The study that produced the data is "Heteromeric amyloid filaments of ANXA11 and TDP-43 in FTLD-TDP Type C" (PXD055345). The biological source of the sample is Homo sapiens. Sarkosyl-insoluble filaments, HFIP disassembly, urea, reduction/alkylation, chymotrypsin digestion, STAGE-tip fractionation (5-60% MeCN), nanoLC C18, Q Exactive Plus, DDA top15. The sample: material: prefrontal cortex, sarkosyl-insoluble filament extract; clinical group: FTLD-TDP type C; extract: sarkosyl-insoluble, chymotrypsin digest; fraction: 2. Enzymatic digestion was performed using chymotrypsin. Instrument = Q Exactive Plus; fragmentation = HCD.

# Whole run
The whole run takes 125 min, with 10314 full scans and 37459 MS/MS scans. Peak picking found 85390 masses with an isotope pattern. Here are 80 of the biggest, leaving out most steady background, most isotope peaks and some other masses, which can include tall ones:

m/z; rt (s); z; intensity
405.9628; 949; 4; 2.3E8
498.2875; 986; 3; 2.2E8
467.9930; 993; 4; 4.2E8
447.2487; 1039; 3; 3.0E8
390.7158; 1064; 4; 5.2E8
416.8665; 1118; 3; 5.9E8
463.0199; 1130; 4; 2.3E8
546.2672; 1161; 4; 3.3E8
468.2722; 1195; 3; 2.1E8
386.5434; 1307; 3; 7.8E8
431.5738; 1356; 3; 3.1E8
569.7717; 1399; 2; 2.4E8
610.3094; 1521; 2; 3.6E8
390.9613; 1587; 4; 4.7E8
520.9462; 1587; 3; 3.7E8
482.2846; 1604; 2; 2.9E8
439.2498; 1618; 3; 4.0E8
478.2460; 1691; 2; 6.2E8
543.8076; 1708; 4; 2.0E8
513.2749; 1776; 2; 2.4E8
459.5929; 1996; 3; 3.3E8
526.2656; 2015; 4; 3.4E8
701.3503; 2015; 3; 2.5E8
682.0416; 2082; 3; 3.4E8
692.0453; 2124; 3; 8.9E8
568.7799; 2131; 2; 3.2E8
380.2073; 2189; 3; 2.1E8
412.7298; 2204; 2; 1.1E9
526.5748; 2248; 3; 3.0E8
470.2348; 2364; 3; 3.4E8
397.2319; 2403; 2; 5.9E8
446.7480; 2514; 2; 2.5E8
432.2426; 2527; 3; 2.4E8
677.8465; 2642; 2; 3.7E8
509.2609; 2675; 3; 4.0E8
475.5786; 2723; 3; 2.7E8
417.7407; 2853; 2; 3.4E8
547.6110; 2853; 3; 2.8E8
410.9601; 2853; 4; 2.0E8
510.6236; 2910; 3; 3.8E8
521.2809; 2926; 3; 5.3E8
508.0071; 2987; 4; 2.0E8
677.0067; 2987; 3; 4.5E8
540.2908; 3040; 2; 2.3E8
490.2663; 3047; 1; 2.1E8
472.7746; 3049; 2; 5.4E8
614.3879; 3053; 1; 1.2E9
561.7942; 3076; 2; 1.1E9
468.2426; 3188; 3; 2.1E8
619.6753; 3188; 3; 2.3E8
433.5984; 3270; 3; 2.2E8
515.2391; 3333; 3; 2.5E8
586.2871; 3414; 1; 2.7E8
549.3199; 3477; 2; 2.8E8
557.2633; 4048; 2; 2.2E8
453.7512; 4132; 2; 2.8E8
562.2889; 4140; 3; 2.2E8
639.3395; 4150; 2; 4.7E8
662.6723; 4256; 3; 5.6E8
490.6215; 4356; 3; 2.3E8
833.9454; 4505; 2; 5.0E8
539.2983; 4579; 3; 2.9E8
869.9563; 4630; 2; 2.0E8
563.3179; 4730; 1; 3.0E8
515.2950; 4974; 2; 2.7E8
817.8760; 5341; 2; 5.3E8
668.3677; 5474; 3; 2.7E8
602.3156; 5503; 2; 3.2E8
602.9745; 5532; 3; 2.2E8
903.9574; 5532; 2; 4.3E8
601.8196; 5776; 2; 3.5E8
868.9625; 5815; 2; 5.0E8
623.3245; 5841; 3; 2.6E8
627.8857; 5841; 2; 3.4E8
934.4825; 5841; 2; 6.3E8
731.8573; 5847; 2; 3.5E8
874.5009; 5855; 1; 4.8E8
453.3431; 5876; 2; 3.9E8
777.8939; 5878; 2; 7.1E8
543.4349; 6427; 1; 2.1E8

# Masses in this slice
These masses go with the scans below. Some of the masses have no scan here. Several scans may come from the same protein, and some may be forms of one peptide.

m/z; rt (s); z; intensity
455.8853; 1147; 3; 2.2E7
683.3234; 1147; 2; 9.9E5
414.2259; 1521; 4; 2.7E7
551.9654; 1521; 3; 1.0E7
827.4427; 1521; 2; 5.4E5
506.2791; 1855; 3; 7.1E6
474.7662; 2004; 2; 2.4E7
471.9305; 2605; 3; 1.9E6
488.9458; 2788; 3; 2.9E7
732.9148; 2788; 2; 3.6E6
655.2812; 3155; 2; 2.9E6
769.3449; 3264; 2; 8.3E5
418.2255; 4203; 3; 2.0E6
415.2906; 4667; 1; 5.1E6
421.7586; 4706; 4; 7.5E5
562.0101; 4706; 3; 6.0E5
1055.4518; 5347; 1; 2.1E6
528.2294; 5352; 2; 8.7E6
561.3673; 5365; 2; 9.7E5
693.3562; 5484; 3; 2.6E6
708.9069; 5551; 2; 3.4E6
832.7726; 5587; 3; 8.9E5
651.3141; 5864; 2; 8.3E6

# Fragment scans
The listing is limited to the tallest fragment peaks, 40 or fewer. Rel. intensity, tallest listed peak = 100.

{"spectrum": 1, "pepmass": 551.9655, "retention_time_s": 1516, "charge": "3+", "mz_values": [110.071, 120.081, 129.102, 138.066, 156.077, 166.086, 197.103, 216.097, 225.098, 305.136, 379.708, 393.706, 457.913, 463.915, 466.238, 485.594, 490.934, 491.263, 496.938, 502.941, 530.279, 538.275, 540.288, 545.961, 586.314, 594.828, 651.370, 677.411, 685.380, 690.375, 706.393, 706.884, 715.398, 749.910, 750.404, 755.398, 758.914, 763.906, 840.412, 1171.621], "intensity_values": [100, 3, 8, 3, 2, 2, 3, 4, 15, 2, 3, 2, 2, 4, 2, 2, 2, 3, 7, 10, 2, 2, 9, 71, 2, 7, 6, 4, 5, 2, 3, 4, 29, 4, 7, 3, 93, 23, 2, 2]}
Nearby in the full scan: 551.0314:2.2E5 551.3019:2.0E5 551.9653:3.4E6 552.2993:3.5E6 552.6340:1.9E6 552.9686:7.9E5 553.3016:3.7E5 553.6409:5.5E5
Proposed peptide: HSQIPREEQRKVF, probability 0.99
Protein: ATP-dependent RNA helicase A (DHX9, Q08211)
Fragment assignments:
H immonium 110.07
F immonium 120.08
y1 166.09
a2 197.10
int SQ 216.10
b2 225.10
b4 466.24
precursor-H2O+++ 545.96
y9-NH3++ 586.31
y9++ 594.83
y10++ 651.37
y5 677.41
y11-H2O++ 706.39
y11-NH3++ 706.88
y11++ 715.40
y12-H2O++ 749.91
y12-NH3++ 750.40
y12++ 758.91
y9-NH3 1171.62

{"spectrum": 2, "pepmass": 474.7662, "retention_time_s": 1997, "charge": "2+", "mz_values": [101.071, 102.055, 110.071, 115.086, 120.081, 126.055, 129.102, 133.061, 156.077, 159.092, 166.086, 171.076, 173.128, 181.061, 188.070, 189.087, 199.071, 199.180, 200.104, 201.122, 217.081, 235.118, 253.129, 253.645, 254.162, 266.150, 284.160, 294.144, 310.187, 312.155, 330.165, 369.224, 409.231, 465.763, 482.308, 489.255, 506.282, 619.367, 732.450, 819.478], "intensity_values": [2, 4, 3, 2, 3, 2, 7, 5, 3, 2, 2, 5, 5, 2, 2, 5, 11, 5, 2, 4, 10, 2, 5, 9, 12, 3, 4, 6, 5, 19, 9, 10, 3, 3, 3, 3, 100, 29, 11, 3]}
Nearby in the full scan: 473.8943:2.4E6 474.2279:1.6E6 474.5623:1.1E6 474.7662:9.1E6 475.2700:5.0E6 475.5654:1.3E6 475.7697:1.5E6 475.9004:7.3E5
Proposed peptide: ESILPRPH, probability 0.99
Protein: ATP-dependent RNA helicase A (DHX9, Q08211)
Fragment assignments:
a1 102.06
H immonium 110.07
y1 156.08
int SI-CO 173.13
a2 189.09
b2-H2O 199.07
int SI 201.12
b2 217.08
y2-H2O 235.12
y2 253.13
y4++ 253.65
int PR 254.16
y5++ 310.19
b3-H2O 312.16
b3 330.17
y3 409.23
precursor-H2O++ 465.76
y4-NH3 489.26
y4 506.28
y5 619.37
y6 732.45
y7 819.48

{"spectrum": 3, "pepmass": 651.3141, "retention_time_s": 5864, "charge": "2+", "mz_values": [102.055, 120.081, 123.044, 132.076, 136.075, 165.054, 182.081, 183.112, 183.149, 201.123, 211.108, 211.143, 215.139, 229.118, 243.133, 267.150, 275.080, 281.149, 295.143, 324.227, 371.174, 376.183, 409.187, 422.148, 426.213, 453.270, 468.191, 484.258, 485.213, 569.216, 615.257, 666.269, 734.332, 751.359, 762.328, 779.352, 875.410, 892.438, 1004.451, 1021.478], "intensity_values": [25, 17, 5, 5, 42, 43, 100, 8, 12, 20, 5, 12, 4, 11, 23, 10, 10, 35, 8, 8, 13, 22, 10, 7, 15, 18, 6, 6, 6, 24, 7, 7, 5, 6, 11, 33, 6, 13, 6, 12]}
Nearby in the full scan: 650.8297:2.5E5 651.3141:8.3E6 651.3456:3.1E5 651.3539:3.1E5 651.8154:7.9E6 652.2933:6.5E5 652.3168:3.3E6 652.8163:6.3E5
Proposed peptide: FFNC[Carbamidomethyl]PIIEVY, probability 0.99
Protein: ATP-dependent RNA helicase A (DHX9, Q08211)
Fragment assignments:
E immonium 102.06
F immonium 120.08
Y immonium 136.08
y1 182.08
int PI-CO 183.15
int EV-CO 201.12
int EV-H2O 211.11
int PI 211.14
int IE-CO 215.14
int EV 229.12
int IE 243.13
a2 267.15
int NC[Carbamidomethyl] 275.08
y2 281.15
b2 295.14
int PII 324.23
int C[Carbamidomethyl]PI 371.17
b3 409.19
int FNC[Carbamidomethyl] 422.15
int PIIE 453.27
int C[Carbamidomethyl]PII 484.26
b4 569.22
b5 666.27
a6 751.36
b6-NH3 762.33
b6 779.35
b7-NH3 875.41
b7 892.44
b8-NH3 1004.45
b8 1021.48

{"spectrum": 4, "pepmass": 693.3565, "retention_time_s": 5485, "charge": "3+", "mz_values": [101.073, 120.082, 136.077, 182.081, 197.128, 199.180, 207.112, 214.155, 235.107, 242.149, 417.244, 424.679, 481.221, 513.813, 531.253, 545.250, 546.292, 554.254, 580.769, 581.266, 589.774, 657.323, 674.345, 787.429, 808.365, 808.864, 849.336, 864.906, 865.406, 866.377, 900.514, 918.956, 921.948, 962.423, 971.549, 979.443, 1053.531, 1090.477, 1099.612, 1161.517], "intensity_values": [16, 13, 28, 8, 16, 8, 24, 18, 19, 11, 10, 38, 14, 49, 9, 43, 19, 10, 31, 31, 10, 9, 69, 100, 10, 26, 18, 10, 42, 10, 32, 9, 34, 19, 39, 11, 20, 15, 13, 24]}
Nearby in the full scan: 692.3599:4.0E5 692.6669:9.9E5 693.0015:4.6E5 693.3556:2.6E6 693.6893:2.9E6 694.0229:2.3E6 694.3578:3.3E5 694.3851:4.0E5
Proposed peptide: QLEQDHDLQAILQEREL, probability 0.99
Protein: ATP-dependent RNA helicase A (DHX9, Q08211)
Fragment assignments:
a1 101.07
a2 214.16
b2 242.15
y3 417.24
b7-H2O++ 424.68
b8-H2O++ 481.22
b9-H2O++ 545.25
y4 546.29
b9++ 554.25
b10-H2O++ 580.77
b10-NH3++ 581.27
b10++ 589.77
y5-NH3 657.32
y5 674.35
y6 787.43
b7-NH3 849.34
y7 900.51
y15++ 918.96
b8-NH3 962.42
y8 971.55
b8 979.44
b9-NH3 1090.48
y9 1099.61
b10-NH3 1161.52

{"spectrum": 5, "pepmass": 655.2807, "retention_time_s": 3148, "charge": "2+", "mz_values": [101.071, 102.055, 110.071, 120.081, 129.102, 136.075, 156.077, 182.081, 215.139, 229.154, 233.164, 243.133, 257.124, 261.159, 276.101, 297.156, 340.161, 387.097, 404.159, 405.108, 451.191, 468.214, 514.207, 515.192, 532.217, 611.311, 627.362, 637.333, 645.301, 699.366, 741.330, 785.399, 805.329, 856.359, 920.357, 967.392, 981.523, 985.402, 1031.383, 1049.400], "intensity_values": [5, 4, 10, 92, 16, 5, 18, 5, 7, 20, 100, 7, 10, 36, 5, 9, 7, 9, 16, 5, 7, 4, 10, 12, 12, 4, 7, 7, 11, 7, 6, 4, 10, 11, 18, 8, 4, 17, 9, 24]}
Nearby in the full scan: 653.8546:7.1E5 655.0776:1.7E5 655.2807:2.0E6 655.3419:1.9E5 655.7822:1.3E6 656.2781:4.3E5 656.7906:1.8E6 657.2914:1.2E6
Proposed peptide: FLEDC[Carbamidomethyl]IQM[Oxidation]TH, probability 0.99
Protein: ATP-dependent RNA helicase A (DHX9, Q08211)
Fragment assignments:
Q immonium 101.07
E immonium 102.06
H immonium 110.07
F immonium 120.08
y1 156.08
int LE-CO 215.14
a2 233.16
int LE 243.13
y2 257.12
b2 261.16
int QM[Oxidation] 276.10
y3-CH4SO 340.16
int EDC[Carbamidomethyl]-H2O 387.10
y3 404.16
int EDC[Carbamidomethyl] 405.11
y4-H2O 514.21
y4-NH3 515.19
y4 532.22
y5 645.30
y6-CH4SO 741.33
y6 805.33
y7-CH4SO 856.36
y7 920.36
y8-CH4SO 985.40
y8-H2O 1031.38
y8 1049.40

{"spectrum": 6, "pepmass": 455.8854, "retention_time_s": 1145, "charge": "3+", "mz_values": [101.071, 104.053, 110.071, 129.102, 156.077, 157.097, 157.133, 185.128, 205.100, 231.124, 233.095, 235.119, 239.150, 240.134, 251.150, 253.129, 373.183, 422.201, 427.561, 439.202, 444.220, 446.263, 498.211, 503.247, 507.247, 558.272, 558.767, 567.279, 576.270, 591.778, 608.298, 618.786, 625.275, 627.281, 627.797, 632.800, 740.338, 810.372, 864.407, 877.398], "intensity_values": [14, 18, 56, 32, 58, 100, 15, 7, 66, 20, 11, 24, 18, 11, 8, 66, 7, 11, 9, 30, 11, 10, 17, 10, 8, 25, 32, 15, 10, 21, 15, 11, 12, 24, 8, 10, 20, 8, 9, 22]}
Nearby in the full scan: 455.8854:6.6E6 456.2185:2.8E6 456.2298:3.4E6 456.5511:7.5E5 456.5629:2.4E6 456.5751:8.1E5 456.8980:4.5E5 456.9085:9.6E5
Proposed peptide: TMQKHLEMNPH, probability 0.99
Protein: ATP-dependent RNA helicase A (DHX9, Q08211)
Fragment assignments:
Q immonium 101.07
M immonium 104.05
H immonium 110.07
y1 156.08
a2 205.10
b2 233.10
y2-H2O 235.12
int HL 251.15
y2 253.13
y10+++ 422.20
y7++ 439.20
y4 498.21
y8++ 503.25
y9-H2O++ 558.27
y9-NH3++ 558.77
y9++ 567.28
b5-H2O 608.30
y10++ 632.80
y6 740.34
y7 877.40

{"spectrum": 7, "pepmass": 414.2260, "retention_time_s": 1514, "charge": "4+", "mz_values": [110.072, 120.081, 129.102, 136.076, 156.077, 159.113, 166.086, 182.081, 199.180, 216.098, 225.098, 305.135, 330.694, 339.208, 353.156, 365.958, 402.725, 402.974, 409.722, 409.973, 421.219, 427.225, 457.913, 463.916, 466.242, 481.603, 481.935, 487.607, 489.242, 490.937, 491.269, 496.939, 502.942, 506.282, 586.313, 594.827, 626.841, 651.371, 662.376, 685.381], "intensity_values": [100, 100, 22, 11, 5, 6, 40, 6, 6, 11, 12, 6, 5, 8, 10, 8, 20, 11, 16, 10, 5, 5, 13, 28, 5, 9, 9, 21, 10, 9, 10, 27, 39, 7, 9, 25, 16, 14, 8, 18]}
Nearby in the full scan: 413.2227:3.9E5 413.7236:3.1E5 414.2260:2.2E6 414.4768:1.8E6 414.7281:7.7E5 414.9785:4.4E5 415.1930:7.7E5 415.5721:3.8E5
The same neutral mass as scan 1, at another charge and at about the same time. The peaks in common include scan 1's b2, b4, y1, y9++ and y10++.
Proposed peptide: HSQIPREEQRKVF, probability 0.99
Protein: ATP-dependent RNA helicase A (DHX9, Q08211)
Fragment assignments:
H immonium 110.07
F immonium 120.08
y1 166.09
int SQ 216.10
b2 225.10
y5-NH3++ 330.69
y5++ 339.21
b3 353.16
precursor-H2O++++ 409.72
precursor-NH3++++ 409.97
b10+++ 421.22
b11+++ 463.92
b4 466.24
b8++ 489.24
b12+++ 496.94
y12+++ 506.28
y9-NH3++ 586.31
y9++ 594.83
y10++ 651.37

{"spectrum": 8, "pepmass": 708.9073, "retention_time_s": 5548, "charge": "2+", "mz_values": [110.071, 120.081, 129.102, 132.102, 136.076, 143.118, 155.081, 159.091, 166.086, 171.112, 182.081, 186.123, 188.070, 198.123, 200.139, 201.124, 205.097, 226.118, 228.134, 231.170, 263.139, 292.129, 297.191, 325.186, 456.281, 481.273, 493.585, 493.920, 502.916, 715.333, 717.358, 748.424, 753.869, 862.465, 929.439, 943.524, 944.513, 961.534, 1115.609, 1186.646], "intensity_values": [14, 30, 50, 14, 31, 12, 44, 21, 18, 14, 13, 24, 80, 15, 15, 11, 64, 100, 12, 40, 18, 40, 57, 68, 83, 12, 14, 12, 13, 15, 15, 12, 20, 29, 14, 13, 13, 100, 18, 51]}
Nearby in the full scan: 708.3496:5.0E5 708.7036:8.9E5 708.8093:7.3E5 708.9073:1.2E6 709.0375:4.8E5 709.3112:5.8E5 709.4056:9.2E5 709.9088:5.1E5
Proposed peptide: KYIETLNVPGAVL, probability 0.99
Protein: ATP-dependent RNA helicase A (DHX9, Q08211)
Fragment assignments:
y1 132.10
Y immonium 136.08
int PGA 226.12
int GAV 228.13
y2 231.17
int VPGA 325.19
y5 456.28
b8++ 481.27
b6 748.42
b7 862.47
b8-H2O 943.52
b8-NH3 944.51
b8 961.53
b10 1115.61
b11 1186.65

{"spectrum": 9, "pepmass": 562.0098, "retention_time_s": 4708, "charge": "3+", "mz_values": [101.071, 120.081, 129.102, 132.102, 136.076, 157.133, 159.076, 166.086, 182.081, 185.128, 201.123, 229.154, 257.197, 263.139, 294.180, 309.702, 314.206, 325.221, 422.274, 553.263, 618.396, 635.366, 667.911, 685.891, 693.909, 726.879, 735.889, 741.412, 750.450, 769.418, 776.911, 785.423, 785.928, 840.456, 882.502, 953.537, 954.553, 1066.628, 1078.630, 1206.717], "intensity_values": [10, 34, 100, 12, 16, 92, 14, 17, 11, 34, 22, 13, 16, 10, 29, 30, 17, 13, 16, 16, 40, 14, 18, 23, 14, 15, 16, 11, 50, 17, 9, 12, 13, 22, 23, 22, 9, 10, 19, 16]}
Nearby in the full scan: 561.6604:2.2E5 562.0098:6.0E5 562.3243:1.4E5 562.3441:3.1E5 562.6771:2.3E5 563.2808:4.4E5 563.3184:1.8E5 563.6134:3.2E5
Proposed peptide: AILQERELLPVKKF, probability 0.99
Protein: ATP-dependent RNA helicase A (DHX9, Q08211)
Fragment assignments:
Q immonium 101.07
F immonium 120.08
a2 157.13
y1 166.09
b2 185.13
int KK 257.20
y2 294.18
y5++ 309.70
int PVK 325.22
y3 422.27
y5 618.40
y11++ 693.91
y12++ 750.45
b7 840.46
b8 953.54
b9 1066.63

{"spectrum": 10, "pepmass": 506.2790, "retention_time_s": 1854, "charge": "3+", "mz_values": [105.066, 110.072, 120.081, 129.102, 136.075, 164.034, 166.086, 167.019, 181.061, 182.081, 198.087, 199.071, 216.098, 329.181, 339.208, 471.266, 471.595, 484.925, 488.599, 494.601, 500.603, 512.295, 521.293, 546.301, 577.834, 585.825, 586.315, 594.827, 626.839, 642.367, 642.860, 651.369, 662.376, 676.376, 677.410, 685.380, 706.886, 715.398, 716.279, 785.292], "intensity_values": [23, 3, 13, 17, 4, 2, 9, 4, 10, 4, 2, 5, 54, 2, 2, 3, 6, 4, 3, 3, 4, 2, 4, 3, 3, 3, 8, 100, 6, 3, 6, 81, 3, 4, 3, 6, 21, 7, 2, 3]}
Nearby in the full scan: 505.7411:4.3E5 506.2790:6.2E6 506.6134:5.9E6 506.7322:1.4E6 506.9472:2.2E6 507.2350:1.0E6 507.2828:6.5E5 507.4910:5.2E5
Relative to scan 1, the neutral mass is about 137.06 Da lighter. Shared peaks include that scan's y1, y5, y9++, y10++ and y11++. Moved by the same mass: scan 1's b4 to 329.18 (b3 here).
Proposed peptide: SQIPREEQRKVF, probability 0.99
Protein: ATP-dependent RNA helicase A (DHX9, Q08211)
Fragment assignments:
F immonium 120.08
y1 166.09
b2-H2O 198.09
b2-NH3 199.07
b2 216.10
b3 329.18
y5++ 339.21
precursor-NH3+++ 500.60
y8++ 546.30
y9-H2O++ 585.83
y9-NH3++ 586.32
y9++ 594.83
b10++ 626.84
y10-H2O++ 642.37
y10-NH3++ 642.86
y10++ 651.37
b11++ 676.38
y5 677.41
y11-NH3++ 706.89
y11++ 715.40

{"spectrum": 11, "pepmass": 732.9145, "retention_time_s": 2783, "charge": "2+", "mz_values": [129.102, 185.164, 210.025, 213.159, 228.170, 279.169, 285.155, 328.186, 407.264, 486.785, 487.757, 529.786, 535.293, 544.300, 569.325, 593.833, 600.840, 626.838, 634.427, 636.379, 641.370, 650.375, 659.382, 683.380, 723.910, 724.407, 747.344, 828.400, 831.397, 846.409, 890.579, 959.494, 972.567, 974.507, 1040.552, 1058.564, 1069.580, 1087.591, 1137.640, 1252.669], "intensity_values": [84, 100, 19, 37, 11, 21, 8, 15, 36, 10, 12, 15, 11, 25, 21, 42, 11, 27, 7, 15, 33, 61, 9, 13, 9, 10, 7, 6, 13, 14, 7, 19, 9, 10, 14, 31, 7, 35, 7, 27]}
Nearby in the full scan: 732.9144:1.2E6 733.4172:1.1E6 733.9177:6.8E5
Proposed peptide: VIDSC[Carbamidomethyl]KQKVKLF, probability 0.99
Protein: ATP-dependent RNA helicase A (DHX9, Q08211)
Fragment assignments:
a2 185.16
b2 213.16
int KV 228.17
y2 279.17
b3 328.19
y3 407.26
b9++ 529.79
y9++ 569.33
b10++ 593.83
y10++ 626.84
y5 634.43
b11-H2O++ 641.37
b11++ 650.38
y11++ 683.38
precursor-H2O++ 723.91
precursor-NH3++ 724.41
b7 831.40
y7 890.58
b8 959.49
b9-H2O 1040.55
b9 1058.56
y9 1137.64
y10 1252.67

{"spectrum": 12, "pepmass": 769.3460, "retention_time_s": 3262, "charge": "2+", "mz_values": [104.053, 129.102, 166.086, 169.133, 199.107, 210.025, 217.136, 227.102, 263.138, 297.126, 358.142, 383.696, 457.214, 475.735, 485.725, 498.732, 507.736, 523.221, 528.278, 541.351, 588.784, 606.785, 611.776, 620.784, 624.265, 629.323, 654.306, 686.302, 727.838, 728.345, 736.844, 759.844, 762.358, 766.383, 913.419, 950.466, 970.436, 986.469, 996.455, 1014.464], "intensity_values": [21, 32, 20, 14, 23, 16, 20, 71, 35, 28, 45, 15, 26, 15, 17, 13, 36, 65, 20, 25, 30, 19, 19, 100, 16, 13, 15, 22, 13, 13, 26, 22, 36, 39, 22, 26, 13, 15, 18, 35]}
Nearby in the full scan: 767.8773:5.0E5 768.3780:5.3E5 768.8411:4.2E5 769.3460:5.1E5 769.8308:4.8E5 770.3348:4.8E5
Proposed peptide: ERLETHM[Oxidation]TPEMF picked at isotope +1, probability 0.99
Protein: ATP-dependent RNA helicase A (DHX9, Q08211)
Fragment assignments:
M immonium 104.05
y1 166.09
int TP 199.11
int PE 227.10
y2 297.13
int PEM 358.14
b6++ 383.70
b7++ 457.21
b8-H2O++ 498.73
b8++ 507.74
y4 523.22
b4 528.28
b10-H2O++ 611.78
b10++ 620.78
y5 624.27
b5 629.32
b11++ 686.30
precursor-CH4SO++ 736.84
precursor-H2O++ 759.84
b6 766.38
b7 913.42
b8-CH4SO 950.47
a8 986.47
b8-H2O 996.46
b8 1014.46

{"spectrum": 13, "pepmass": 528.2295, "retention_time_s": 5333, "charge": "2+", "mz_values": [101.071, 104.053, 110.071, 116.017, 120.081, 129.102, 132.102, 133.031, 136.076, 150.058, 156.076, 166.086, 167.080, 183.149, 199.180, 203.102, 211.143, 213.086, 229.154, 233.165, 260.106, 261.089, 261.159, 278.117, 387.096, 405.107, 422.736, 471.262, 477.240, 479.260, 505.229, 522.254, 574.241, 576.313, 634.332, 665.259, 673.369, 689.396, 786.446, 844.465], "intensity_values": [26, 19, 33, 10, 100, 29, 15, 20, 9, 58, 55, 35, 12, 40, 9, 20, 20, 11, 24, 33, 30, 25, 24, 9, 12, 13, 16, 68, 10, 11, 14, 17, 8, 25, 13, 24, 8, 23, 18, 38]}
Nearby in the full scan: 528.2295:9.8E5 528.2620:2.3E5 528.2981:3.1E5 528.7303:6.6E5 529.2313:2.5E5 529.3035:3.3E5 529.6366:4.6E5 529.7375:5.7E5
Against scan 5, the neutral mass is about 254.10 Da lighter. Shared peaks include that scan's b2. Moved by the same mass: scan 5's y3 to 150.06 (y1 here), y4 to 278.12 (y2 here).
Proposed peptide: FLEDC[Carbamidomethyl]IQM, probability 0.99
Protein: ATP-dependent RNA helicase A (DHX9, Q08211)
Fragment assignments:
Q immonium 101.07
M immonium 104.05
F immonium 120.08
y1 150.06
a2 233.17
y2-H2O 260.11
y2-NH3 261.09
b2 261.16
y2 278.12
int EDC[Carbamidomethyl]-H2O 387.10
int EDC[Carbamidomethyl] 405.11
b4 505.23
b5 665.26

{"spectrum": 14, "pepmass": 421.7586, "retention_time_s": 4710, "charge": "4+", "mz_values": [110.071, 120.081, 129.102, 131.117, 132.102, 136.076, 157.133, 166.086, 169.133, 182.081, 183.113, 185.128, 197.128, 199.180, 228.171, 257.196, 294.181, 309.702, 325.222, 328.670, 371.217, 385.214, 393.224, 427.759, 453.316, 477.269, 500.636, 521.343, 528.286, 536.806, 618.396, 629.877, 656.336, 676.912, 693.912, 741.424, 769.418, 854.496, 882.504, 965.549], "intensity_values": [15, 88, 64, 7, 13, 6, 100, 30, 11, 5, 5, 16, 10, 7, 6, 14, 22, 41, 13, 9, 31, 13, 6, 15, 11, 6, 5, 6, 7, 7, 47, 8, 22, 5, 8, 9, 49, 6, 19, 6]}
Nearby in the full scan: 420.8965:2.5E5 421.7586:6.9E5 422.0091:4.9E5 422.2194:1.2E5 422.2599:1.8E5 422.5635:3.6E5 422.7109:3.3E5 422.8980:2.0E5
The same neutral mass as scan 9, at another charge and at about the same time. Recurring here: that scan's b2, y1, y2, y5, y5++ and y11++.
Proposed peptide: AILQERELLPVKKF, probability 0.99
Protein: ATP-dependent RNA helicase A (DHX9, Q08211)
Fragment assignments:
F immonium 120.08
a2 157.13
y1 166.09
int PV-CO 169.13
b2 185.13
int PV 197.13
int VK 228.17
int KK 257.20
y2 294.18
y5++ 309.70
int PVK 325.22
int PVKK 453.32
b8++ 477.27
y12+++ 500.64
y4 521.34
y5 618.40
y10++ 629.88
y11++ 693.91

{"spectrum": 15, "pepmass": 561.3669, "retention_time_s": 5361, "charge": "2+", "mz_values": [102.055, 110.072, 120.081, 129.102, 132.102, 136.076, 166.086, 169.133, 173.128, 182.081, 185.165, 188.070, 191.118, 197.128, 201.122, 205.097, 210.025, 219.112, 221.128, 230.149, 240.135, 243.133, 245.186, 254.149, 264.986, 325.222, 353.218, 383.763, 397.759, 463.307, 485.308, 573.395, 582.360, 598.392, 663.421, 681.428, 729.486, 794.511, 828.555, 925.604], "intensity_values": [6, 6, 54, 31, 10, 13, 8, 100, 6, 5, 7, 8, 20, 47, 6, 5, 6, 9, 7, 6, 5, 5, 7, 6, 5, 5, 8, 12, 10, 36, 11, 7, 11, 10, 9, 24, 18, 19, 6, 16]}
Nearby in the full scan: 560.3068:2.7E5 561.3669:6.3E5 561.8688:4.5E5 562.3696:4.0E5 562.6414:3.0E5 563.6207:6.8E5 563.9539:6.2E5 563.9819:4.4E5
Proposed peptide: PVPVGVTKVIL, probability 0.99
Protein: ATP-dependent RNA helicase A (DHX9, Q08211)
Fragment assignments:
y1 132.10
a2 169.13
int VT-CO 173.13
b2 197.13
int VT 201.12
int TK 230.15
y2 245.19
int PVG 254.15
int VPVG 353.22
y9++ 463.31
y5 573.40
int PVGVTK 582.36
y7 729.49
y8 828.56
y9 925.60

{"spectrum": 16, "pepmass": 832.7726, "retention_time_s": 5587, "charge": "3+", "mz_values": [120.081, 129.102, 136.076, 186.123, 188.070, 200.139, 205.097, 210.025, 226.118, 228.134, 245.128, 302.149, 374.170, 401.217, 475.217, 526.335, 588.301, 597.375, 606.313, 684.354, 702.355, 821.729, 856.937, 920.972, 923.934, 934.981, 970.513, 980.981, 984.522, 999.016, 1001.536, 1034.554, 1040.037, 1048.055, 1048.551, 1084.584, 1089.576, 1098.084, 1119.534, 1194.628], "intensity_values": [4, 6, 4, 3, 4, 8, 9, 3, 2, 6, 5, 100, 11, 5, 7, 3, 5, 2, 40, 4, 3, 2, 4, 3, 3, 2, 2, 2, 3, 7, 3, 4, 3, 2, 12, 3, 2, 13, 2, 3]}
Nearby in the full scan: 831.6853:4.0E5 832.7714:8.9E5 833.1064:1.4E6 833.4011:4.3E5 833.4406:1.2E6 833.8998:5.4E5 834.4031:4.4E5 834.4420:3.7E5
Proposed peptide: NIGKLAQFEPSQRQN[Deamidated]QVGVVPW, probability 0.65 or NIGKLAQFEPSQ[Deamidated]RQNQVGVVPW, probability 0.15 or NIGKLAQFEPSQRQ[Deamidated]NQVGVVPW, probability 0.15
These differ only in where the modification sits.
Protein: ATP-dependent RNA helicase A (DHX9, Q08211)
Fragment assignments for the leading candidate:
F immonium 120.08
int GK 186.12
a2 200.14
y1 205.10
b2 228.13
y2 302.15
int FEP 374.17
y3 401.22
b5 526.34
b6 597.38
b15++ 856.94
b16++ 920.97
b17++ 970.51
b9-NH3 984.52
b18++ 999.02
b9 1001.54
b19-NH3++ 1040.04
b19++ 1048.55
b20-NH3++ 1089.58
b20++ 1098.08

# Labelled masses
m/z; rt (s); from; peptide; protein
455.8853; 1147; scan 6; TMQKHLEMNPH; DHX9
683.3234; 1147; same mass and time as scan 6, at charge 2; TMQKHLEMNPH; DHX9
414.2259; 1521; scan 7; HSQIPREEQRKVF; DHX9
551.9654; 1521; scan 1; HSQIPREEQRKVF; DHX9
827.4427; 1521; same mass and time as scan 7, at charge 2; HSQIPREEQRKVF; DHX9
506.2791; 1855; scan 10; SQIPREEQRKVF; DHX9
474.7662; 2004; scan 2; ESILPRPH; DHX9
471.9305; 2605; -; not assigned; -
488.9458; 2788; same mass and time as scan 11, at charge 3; VIDSC[Carbamidomethyl]KQKVKLF; DHX9
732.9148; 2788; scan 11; VIDSC[Carbamidomethyl]KQKVKLF; DHX9
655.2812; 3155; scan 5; FLEDC[Carbamidomethyl]IQM[Oxidation]TH; DHX9
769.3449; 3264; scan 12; ERLETHM[Oxidation]TPEMF picked at isotope +1; DHX9
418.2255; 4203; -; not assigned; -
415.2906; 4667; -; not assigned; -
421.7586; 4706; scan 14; AILQERELLPVKKF; DHX9
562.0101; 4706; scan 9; AILQERELLPVKKF; DHX9
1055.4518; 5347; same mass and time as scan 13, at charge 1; FLEDC[Carbamidomethyl]IQM; DHX9
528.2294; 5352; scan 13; FLEDC[Carbamidomethyl]IQM; DHX9
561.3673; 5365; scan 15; PVPVGVTKVIL; DHX9
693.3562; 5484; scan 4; QLEQDHDLQAILQEREL; DHX9
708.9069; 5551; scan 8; KYIETLNVPGAVL; DHX9
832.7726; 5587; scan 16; NIGKLAQFEPSQRQN[Deamidated]QVGVVPW (site uncertain); DHX9
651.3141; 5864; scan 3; FFNC[Carbamidomethyl]PIIEVY; DHX9

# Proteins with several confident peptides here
- Scans 1, 2, 3, 4, 5, 6, 7, 8, 9, 10, 11, 12, 13, 14, 15 and 16: 14 peptides of ATP-dependent RNA helicase A (DHX9, Q08211). These scans cover residues 311-332, 371-393, 476-483, 555-564, 574-583, 642-654, 665-675, 687-699, 701-711, 728-739 and 783-794 of its 1270 residues.